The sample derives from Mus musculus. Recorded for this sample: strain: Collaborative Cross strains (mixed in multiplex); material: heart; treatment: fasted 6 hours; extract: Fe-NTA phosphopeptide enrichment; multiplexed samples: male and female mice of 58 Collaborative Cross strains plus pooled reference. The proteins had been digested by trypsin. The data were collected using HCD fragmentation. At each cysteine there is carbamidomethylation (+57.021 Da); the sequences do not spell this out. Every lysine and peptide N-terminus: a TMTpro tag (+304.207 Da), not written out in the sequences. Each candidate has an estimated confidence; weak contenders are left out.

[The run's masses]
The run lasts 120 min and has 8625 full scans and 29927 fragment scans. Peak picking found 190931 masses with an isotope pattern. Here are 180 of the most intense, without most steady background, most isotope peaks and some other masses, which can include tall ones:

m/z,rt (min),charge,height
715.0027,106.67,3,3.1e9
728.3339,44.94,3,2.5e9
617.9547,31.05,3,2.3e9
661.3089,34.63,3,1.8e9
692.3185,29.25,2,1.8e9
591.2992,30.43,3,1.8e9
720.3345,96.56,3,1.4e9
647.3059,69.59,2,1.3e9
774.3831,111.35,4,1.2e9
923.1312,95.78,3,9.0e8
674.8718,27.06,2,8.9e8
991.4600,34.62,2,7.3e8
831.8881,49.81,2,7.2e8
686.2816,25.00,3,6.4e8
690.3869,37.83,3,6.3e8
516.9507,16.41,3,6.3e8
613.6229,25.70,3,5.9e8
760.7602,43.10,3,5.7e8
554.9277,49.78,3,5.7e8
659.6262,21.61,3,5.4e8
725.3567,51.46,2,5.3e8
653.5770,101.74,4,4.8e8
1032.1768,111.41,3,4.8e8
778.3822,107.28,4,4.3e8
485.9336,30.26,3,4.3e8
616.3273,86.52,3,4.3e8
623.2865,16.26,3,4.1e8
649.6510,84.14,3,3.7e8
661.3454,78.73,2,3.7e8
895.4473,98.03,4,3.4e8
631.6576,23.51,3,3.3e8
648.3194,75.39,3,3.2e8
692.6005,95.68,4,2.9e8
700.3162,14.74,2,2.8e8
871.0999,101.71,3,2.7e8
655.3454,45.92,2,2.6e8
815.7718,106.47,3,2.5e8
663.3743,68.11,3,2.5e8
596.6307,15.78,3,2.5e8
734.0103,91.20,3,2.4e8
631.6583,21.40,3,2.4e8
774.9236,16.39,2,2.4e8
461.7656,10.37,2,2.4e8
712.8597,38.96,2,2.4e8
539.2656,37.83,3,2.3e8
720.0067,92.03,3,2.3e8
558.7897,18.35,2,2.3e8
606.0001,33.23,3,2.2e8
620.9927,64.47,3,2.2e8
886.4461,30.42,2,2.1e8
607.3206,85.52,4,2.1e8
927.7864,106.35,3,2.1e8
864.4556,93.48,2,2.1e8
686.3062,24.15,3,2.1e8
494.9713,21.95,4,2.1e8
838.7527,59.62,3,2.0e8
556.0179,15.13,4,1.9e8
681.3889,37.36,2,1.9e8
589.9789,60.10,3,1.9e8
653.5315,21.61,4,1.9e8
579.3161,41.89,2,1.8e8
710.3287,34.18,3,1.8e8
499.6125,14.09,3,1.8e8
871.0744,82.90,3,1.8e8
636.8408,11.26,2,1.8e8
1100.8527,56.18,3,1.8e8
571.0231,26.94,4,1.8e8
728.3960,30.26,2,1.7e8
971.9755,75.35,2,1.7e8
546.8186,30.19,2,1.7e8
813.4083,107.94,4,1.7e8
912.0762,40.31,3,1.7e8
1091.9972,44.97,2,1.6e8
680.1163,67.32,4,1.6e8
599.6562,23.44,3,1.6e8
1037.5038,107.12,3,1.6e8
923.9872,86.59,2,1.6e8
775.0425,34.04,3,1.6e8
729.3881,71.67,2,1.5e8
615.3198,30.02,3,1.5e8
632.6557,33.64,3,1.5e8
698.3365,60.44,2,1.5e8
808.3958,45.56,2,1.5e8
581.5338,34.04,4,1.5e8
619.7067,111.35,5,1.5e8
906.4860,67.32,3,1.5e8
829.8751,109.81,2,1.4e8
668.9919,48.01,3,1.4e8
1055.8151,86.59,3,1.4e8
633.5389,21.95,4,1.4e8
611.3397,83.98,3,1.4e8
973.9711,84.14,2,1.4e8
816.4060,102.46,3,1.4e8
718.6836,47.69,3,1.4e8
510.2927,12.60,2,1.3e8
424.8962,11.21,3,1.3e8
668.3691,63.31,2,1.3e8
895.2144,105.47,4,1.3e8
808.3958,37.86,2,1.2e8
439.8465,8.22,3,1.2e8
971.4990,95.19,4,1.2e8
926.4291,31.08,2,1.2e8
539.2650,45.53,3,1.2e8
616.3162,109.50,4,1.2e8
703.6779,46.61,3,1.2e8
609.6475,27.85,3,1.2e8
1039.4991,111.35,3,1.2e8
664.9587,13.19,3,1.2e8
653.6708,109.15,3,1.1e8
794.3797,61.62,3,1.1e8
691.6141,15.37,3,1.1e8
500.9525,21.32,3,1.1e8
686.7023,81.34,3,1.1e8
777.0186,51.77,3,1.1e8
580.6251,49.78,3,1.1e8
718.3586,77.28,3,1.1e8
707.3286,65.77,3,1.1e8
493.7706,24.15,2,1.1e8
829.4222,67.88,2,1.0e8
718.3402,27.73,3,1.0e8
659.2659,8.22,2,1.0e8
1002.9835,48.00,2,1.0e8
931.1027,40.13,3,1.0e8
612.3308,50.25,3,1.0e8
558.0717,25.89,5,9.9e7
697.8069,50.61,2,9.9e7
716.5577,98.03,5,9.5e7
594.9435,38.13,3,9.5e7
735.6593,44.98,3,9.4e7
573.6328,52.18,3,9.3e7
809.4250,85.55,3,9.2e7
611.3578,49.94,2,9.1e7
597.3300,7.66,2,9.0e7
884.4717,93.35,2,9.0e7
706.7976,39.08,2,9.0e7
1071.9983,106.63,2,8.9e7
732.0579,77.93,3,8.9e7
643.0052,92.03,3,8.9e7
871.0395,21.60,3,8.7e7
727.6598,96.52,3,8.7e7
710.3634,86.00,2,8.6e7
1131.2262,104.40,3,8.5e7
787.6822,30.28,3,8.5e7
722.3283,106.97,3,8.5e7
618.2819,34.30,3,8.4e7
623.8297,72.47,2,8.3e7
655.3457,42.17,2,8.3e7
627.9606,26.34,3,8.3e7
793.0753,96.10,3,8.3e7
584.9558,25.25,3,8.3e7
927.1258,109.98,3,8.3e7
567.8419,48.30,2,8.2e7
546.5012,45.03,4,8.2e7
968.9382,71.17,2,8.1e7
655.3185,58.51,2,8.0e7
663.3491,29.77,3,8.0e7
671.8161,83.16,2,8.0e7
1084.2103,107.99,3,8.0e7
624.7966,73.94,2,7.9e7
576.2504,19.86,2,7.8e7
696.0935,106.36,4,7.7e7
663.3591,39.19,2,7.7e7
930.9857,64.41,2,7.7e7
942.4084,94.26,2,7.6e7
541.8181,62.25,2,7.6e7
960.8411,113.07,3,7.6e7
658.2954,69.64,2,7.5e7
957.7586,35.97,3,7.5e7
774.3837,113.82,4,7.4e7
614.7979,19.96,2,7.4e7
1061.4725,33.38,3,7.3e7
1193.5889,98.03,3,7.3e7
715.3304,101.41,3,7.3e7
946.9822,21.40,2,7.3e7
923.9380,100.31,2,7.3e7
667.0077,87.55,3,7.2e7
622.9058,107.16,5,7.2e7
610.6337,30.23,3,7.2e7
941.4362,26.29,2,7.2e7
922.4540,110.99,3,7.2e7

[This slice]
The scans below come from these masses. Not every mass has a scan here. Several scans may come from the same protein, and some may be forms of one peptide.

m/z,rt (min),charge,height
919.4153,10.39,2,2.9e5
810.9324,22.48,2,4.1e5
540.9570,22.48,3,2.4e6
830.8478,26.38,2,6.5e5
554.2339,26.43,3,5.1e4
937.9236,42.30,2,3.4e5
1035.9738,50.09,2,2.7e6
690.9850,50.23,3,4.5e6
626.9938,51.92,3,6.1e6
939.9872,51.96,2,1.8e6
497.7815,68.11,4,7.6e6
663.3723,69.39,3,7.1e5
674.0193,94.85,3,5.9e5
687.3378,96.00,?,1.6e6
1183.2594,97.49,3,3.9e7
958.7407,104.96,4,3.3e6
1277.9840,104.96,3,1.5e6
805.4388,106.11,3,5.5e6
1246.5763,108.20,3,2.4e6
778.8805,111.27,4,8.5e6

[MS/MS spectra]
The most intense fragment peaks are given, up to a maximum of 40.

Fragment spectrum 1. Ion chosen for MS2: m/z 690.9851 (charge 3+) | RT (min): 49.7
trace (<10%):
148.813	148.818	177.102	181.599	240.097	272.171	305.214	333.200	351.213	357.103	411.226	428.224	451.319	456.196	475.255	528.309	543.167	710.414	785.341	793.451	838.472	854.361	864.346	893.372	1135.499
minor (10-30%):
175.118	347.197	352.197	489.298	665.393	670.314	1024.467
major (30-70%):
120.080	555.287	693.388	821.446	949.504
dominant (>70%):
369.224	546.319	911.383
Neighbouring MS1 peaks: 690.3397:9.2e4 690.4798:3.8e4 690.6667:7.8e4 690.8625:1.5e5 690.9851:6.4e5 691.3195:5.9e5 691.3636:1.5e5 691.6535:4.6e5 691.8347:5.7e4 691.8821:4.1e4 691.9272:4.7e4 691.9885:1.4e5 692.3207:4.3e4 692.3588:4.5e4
Labelled peaks: 175.118 -> y1; 272.171 -> y2; 369.224 -> y3; 555.287 -> y5; 670.314 -> y6; 785.341 -> y7; 489.298 -> b2; 546.319 -> b3; 693.388 -> b4; 821.446 -> b5; 949.504 -> b6; 351.213 -> y3-H2O; 352.197 -> y3-NH3; 854.361 -> y8-H3PO4; 911.383 -> y9-H3PO4; 456.196 -> y9-H3PO4 2+; 1024.467 -> y10-H3PO4; 528.309 -> b3-H2O; 665.393 -> a4; 793.451 -> a5; 120.080 -> F immonium; 305.214 -> tag ion
Putative peptide: PSGFQQIGS(ph)DDGEPPR
Probability: 0.99
Other candidates: none

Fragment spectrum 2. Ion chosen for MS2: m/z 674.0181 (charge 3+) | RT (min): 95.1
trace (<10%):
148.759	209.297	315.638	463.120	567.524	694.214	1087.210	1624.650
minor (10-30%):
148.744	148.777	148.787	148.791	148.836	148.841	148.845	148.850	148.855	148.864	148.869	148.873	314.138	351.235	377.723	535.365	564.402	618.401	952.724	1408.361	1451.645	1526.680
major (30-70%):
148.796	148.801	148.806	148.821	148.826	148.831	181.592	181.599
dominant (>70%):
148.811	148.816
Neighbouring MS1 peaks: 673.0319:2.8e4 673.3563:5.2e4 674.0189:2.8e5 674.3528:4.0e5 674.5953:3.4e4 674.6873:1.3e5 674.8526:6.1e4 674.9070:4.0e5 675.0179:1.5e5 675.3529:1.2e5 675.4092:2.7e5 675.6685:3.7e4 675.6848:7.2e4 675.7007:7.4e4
Labelled peaks: none
Putative peptide: no peptide assigned

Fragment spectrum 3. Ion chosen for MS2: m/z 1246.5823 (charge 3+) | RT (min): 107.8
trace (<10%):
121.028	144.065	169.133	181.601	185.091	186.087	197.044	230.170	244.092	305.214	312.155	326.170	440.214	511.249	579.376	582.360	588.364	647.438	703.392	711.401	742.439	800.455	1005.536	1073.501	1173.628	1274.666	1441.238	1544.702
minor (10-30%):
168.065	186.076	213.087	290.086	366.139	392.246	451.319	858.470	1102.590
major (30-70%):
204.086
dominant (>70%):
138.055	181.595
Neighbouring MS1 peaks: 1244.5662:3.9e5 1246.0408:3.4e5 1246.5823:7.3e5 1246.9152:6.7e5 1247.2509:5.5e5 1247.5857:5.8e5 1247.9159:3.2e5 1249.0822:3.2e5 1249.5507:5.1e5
Labelled peaks: 451.319 -> y1; 582.360 -> y2; 711.401 -> y3; 858.470 -> y4; 1005.536 -> y5; 1102.590 -> y6; 1173.628 -> y7; 1274.666 -> y8; 392.246 -> b1; 588.364 -> b3; 703.392 -> b4; 1073.501 -> b8-H3PO4; 1544.702 -> b12-H3PO4; 312.155 -> internal PVD; 326.170 -> internal PVE; 440.214 -> internal VQDP; 511.249 -> internal PVENA; 305.214 -> tag ion
Putative peptide: SPVDES(ph)GDEVQDPDVPVENATAPFFEMK
Probability: 0.90
Other candidates: none

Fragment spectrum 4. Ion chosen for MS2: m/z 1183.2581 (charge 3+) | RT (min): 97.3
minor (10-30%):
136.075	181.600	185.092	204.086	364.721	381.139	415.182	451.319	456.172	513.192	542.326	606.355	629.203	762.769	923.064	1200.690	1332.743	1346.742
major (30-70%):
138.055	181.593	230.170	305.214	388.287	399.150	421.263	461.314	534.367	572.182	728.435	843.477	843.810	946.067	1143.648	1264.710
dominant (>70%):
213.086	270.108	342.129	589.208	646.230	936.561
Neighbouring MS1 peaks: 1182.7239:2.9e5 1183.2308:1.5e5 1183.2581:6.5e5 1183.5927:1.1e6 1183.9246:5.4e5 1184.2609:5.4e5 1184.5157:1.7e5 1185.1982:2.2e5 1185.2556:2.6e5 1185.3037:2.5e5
Labelled peaks: 589.208 -> y5; 646.230 -> y6; 461.314 -> b1; 572.182 -> y5-NH3; 629.203 -> y6-NH3; 728.435 -> b4-H3PO4; 364.721 -> b4-H3PO4 2+; 421.263 -> b5-H3PO4 2+; 542.326 -> b7-H3PO4 2+; 606.355 -> b8-H3PO4 2+; 936.561 -> b11-H3PO4 2+; 1143.648 -> b15-H3PO4 2+; 1264.710 -> b17-H3PO4 2+; 534.367 -> a2; 270.108 -> internal GPD; 342.129 -> internal PDE; 399.150 -> internal GPDE; 415.182 -> internal PSTE; 456.172 -> internal PDEN; 136.075 -> Y immonium; 305.214 -> tag ion
Putative peptide: RTPS(ph)LLEQEVKPSTELEYLGPDEND
Probability: 0.55
Other candidates: RT(ph)PSLLEQEVKPSTELEYLGPDEND (0.35)

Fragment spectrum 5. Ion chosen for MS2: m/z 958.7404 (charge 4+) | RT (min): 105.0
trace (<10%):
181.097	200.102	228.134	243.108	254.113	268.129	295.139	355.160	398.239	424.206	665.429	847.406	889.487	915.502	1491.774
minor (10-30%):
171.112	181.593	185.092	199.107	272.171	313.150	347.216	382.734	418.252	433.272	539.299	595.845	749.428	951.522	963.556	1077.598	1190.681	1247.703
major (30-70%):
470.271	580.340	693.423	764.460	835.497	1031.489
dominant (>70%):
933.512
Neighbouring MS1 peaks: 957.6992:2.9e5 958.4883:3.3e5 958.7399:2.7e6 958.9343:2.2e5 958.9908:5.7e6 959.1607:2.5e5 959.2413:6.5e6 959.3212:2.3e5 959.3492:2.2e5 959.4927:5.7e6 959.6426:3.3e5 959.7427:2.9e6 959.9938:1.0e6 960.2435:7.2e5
Labelled peaks: 272.171 -> y2; 470.271 -> y4; 847.406 -> y7; 424.206 -> y7 2+; 1031.489 -> y9; 433.272 -> b1; 580.340 -> b2; 693.423 -> b3; 764.460 -> b4; 835.497 -> b5; 963.556 -> b6; 1077.598 -> b7; 1190.681 -> b8; 1247.703 -> b9; 749.428 -> y7-H3PO4; 933.512 -> y9-H3PO4; 1491.774 -> y15-H3PO4; 665.429 -> a3; 171.112 -> internal LG; 181.097 -> internal PT-H2O; 185.092 -> internal SP; 199.107 -> internal PT; 200.102 -> internal AQ; 228.134 -> internal NL; 243.108 -> internal QN; 313.150 -> internal GPAS
Putative peptide: QFIAAQNLGPASGLPTPTSSPSSSSLPSPLS(ph)PTPR
Probability: 0.90
Other candidates: none

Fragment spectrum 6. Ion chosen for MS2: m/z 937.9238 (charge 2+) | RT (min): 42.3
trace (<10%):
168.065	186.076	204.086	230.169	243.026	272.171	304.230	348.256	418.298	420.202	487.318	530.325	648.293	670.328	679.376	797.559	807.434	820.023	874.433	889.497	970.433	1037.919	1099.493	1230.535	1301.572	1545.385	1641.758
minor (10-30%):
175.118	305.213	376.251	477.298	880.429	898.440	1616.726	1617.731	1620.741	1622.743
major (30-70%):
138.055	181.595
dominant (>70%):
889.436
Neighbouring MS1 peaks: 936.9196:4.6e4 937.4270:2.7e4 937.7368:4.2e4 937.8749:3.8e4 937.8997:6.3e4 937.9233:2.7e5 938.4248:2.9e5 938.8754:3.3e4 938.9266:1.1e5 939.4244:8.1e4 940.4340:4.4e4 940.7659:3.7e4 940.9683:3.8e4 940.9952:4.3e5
Labelled peaks: 175.118 -> y1; 670.328 -> y5; 376.251 -> b1; 477.298 -> b2; 679.376 -> b4; 807.434 -> b5; 970.433 -> y9-H3PO4; 530.325 -> b3-H2O; 348.256 -> a1; 305.213 -> tag ion
Putative peptide: ATAMQSSGS(ph)FNYAR
Probability: 0.30
Other candidates: ATAMQSS(ph)GSFNYAR (0.30); ATAMQS(ph)SGSFNYAR (0.30)

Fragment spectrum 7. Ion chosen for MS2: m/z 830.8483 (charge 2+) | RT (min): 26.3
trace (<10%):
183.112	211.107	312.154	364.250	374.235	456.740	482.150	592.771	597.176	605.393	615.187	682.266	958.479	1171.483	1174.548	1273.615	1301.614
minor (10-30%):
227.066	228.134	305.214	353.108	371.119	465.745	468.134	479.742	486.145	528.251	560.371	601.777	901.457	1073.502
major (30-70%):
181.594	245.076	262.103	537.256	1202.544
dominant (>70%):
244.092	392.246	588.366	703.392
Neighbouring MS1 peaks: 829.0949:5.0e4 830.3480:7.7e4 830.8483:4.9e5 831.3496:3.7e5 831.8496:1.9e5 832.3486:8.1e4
Against scan 3, the neutral mass is about 2077.04 Da lighter. Recurring here: scan 3's b1, b3 and b4.
Labelled peaks: 262.103 -> y2; 392.246 -> b1; 588.366 -> b3; 703.392 -> b4; 1171.483 -> b8; 244.092 -> y2-H2O; 245.076 -> y2-NH3; 901.457 -> b6-H3PO4; 958.479 -> b7-H3PO4; 1073.502 -> b8-H3PO4; 1202.544 -> b9-H3PO4; 1301.614 -> b10-H3PO4; 364.250 -> a1; 560.371 -> a3; 228.134 -> internal VQ; 312.154 -> internal PVD; 305.214 -> tag ion
Putative peptide: SPVDES(ph)GDEVQD
Probability: 0.99
Other candidates: none

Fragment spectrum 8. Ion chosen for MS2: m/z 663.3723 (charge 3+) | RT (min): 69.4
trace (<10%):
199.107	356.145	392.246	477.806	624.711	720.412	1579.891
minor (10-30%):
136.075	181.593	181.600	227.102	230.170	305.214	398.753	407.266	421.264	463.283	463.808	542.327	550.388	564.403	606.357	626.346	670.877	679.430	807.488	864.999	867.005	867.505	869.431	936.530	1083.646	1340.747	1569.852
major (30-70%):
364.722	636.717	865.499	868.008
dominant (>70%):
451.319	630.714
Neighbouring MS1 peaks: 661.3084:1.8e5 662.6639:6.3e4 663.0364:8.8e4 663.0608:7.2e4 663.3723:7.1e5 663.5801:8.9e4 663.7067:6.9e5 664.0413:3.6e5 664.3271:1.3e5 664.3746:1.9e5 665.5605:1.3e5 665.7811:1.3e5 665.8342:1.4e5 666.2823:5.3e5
Labelled peaks: 451.319 -> y1; 550.388 -> y2; 679.430 -> y3; 807.488 -> y4; 936.530 -> y5; 364.722 -> b4-H3PO4 2+; 421.264 -> b5-H3PO4 2+; 477.806 -> b6-H3PO4 2+; 1083.646 -> b7-H3PO4; 542.327 -> b7-H3PO4 2+; 606.357 -> b8-H3PO4 2+; 1340.747 -> b9-H3PO4; 670.877 -> b9-H3PO4 2+; 720.412 -> b10-H3PO4 2+; 630.714 -> precursor-H3PO4 3+; 199.107 -> internal TP; 305.214 -> tag ion
Putative peptide: RTPS(ph)LLEQEVK
Probability: 0.75
Other candidates: RT(ph)PSLLEQEVK (0.25)

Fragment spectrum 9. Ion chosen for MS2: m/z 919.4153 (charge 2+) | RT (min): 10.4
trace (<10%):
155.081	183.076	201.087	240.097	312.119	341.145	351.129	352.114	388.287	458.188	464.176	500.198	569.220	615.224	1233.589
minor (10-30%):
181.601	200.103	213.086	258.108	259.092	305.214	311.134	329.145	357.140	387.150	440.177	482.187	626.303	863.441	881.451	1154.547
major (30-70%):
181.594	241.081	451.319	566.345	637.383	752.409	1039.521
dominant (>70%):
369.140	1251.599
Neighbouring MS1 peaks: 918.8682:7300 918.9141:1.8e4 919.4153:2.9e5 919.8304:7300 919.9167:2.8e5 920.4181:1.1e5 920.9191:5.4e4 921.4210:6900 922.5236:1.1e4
Labelled peaks: none
Putative peptide: no confident match

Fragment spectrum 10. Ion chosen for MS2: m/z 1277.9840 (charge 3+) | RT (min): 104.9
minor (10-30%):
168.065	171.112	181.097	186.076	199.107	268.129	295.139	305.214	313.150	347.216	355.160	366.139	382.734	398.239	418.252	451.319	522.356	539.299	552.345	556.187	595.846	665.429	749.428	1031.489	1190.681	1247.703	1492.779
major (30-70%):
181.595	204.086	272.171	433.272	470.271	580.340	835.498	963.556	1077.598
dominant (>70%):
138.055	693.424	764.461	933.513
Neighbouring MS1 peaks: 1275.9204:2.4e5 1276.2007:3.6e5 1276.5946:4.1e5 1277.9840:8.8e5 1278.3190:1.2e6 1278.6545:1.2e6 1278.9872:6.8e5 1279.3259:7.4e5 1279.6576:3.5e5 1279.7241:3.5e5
The same neutral mass as scan 5, at another charge and at about the same time. Shared peaks include scan 5's b5, b6, b7, b8, b9, y2, y4 and y9.
Labelled peaks: 272.171 -> y2; 470.271 -> y4; 1031.489 -> y9; 433.272 -> b1; 580.340 -> b2; 693.424 -> b3; 764.461 -> b4; 835.498 -> b5; 963.556 -> b6; 1077.598 -> b7; 1190.681 -> b8; 1247.703 -> b9; 749.428 -> y7-H3PO4; 933.513 -> y9-H3PO4; 552.345 -> a2; 665.429 -> a3; 171.112 -> internal LG; 181.097 -> internal PT-H2O; 199.107 -> internal PT; 313.150 -> internal GPAS; 305.214 -> tag ion
Putative peptide: QFIAAQNLGPASGLPTPTSSPSSSSLPSPLS(ph)PTPR
Probability: 0.85
Other candidates: none

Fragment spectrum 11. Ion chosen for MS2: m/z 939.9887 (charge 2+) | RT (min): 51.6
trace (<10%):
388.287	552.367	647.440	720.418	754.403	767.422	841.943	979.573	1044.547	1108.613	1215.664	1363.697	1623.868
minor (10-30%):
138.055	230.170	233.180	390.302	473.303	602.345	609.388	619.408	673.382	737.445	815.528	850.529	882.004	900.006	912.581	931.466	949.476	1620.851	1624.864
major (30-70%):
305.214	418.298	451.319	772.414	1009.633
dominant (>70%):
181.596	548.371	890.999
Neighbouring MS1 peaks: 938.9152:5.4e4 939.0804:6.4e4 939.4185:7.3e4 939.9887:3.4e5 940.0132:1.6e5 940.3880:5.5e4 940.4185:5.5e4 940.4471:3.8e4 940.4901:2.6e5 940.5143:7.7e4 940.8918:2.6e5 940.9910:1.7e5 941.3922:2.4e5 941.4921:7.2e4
Labelled peaks: 451.319 -> y1; 552.367 -> y2; 609.388 -> y3; 737.445 -> y4; 850.529 -> y5; 979.573 -> y6; 1108.613 -> y7; 418.298 -> b1; 720.418 -> y4-NH3; 1363.697 -> y10-H3PO4; 673.382 -> b4-H3PO4; 1044.547 -> b7-H3PO4; 390.302 -> a1; 890.999 -> precursor-H3PO4 2+; 931.466 -> precursor-NH3 2+; 305.214 -> tag ion
Putative peptide: IAS(ph)DEEIQGTK
Probability: 0.99
Other candidates: none

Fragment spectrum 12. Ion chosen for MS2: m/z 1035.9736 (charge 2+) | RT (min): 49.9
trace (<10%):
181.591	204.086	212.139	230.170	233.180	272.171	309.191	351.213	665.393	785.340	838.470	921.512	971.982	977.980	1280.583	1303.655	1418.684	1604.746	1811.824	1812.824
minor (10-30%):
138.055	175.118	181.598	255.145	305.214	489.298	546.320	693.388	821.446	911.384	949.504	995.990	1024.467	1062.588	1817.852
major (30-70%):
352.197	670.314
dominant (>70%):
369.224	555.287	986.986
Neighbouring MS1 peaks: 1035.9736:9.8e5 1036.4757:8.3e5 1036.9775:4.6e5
The same neutral mass as scan 1, at another charge and at about the same time. Shared peaks include scan 1's b5, b6, y1, y2, y3, y5, y6 and y7.
Labelled peaks: 175.118 -> y1; 272.171 -> y2; 369.224 -> y3; 555.287 -> y5; 670.314 -> y6; 785.340 -> y7; 489.298 -> b2; 546.320 -> b3; 693.388 -> b4; 821.446 -> b5; 949.504 -> b6; 1062.588 -> b7; 255.145 -> y2-NH3; 351.213 -> y3-H2O; 352.197 -> y3-NH3; 911.384 -> y9-H3PO4; 1024.467 -> y10-H3PO4; 1280.583 -> y12-H3PO4; 1303.655 -> b10-H3PO4; 1418.684 -> b11-H3PO4; 1604.746 -> b13-H3PO4; 665.393 -> a4; 921.512 -> a6; 986.986 -> precursor-H3PO4 2+; 305.214 -> tag ion
Putative peptide: PSGFQQIGS(ph)DDGEPPR
Probability: 0.99
Other candidates: none

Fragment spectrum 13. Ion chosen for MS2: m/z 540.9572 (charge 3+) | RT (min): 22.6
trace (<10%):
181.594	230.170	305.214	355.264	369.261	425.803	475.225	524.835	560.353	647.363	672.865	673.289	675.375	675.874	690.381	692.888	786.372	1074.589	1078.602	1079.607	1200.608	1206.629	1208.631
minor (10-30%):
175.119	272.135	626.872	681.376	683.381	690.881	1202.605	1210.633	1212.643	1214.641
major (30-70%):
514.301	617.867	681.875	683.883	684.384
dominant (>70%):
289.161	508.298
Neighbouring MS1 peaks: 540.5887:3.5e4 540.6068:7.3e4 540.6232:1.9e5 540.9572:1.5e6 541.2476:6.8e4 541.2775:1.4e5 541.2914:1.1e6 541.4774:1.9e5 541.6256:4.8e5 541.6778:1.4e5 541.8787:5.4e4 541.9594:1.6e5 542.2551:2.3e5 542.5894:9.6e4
Labelled peaks: 175.119 -> y1; 289.161 -> y2; 475.225 -> y4; 369.261 -> b1 2+; 425.803 -> b2 2+; 272.135 -> y2-NH3; 673.289 -> y6-H3PO4; 786.372 -> y7-H3PO4; 524.835 -> b4-H3PO4 2+; 560.353 -> b5-H3PO4 2+; 617.867 -> b6-H3PO4 2+; 508.298 -> precursor-H3PO4 3+; 305.214 -> tag ion
Putative peptide: KLS(ph)EADNR
Probability: 0.99
Other candidates: none

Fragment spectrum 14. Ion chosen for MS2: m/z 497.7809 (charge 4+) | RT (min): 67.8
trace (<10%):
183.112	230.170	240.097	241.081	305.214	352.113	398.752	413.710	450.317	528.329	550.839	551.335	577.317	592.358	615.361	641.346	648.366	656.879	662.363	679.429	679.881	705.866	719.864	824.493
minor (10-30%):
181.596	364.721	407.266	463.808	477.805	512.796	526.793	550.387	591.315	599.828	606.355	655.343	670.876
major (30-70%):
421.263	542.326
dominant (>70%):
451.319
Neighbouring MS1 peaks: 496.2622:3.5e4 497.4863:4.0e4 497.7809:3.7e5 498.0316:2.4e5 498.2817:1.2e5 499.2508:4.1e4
Labelled peaks: 451.319 -> y1; 550.387 -> y2; 679.429 -> y3; 413.710 -> b4 2+; 526.793 -> b6 2+; 591.315 -> b7 2+; 655.343 -> b8 2+; 719.864 -> b9 2+; 364.721 -> b4-H3PO4 2+; 421.263 -> b5-H3PO4 2+; 477.805 -> b6-H3PO4 2+; 542.326 -> b7-H3PO4 2+; 606.355 -> b8-H3PO4 2+; 670.876 -> b9-H3PO4 2+; 305.214 -> tag ion
Putative peptide: RTPS(ph)LLEQEVK
Probability: 0.60
Other candidates: RT(ph)PSLLEQEVK (0.35)

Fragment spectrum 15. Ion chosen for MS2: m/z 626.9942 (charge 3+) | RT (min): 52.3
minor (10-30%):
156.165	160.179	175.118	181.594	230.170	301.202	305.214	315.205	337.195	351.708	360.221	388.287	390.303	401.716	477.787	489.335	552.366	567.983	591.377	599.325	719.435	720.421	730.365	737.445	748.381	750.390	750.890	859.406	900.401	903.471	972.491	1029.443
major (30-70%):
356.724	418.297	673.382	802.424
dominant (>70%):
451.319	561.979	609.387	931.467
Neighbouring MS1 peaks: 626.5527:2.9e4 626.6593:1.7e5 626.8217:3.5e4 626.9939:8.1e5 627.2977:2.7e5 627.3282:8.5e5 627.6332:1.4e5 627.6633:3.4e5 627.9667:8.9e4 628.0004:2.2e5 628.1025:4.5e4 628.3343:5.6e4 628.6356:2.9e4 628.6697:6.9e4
Same neutral mass as scan 11, at another charge. Recurring here: scan 11's b1, y1, y2, y3 and y4.
Labelled peaks: 451.319 -> y1; 552.366 -> y2; 609.387 -> y3; 737.445 -> y4; 418.297 -> b1; 489.335 -> b2; 900.401 -> b5; 1029.443 -> b6; 591.377 -> y3-H2O; 719.435 -> y4-H2O; 720.421 -> y4-NH3; 360.221 -> y4-H2O 2+; 673.382 -> b4-H3PO4; 802.424 -> b5-H3PO4; 931.467 -> b6-H3PO4; 390.303 -> a1; 305.214 -> tag ion
Putative peptide: IAS(ph)DEEIQGTK
Probability: 0.99
Other candidates: none

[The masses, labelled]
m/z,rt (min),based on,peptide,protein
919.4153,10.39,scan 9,unassigned,-
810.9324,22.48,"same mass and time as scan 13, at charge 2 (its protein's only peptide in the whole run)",KLS(ph)EADNR,Ssr3 (rests on one peptide)
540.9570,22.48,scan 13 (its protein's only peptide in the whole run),KLS(ph)EADNR,Ssr3 (rests on one peptide)
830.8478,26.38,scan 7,SPVDES(ph)GDEVQD,Palld
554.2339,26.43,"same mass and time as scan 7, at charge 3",SPVDES(ph)GDEVQD,Palld
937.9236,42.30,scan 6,ATAMQSSGS(ph)FNYAR (site uncertain),Palld
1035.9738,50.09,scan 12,PSGFQQIGS(ph)DDGEPPR,Slc2a4
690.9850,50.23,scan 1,PSGFQQIGS(ph)DDGEPPR,Slc2a4
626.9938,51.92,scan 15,IAS(ph)DEEIQGTK,Palld
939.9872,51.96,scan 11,IAS(ph)DEEIQGTK,Palld
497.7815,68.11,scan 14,RTPS(ph)LLEQEVK (site uncertain),Slc2a4
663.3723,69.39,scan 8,RTPS(ph)LLEQEVK (site uncertain),Slc2a4
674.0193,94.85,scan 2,unassigned,-
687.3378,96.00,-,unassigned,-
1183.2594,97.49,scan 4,RTPS(ph)LLEQEVKPSTELEYLGPDEND (site uncertain),Slc2a4
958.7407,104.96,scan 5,QFIAAQNLGPASGLPTPTSSPSSSSLPSPLS(ph)PTPR,Palld
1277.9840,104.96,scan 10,QFIAAQNLGPASGLPTPTSSPSSSSLPSPLS(ph)PTPR,Palld
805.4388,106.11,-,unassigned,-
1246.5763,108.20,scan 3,SPVDES(ph)GDEVQDPDVPVENATAPFFEMK,Palld
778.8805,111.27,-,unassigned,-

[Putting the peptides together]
- Scans 1, 4, 8, 12 and 14: 3 peptides of Solute carrier family 2, facilitated glucose transporter member 4 (Slc2a4, P14142). These scans cover residues 2-17 and 485-509 of its 509 residues.
- Scans 3, 5, 6, 7, 10, 11 and 15: 5 peptides of Palladin (Palld, Q9ET54). These scans cover residues 736-749, 752-786, 899-909 and 1004-1031 of its 1408 residues.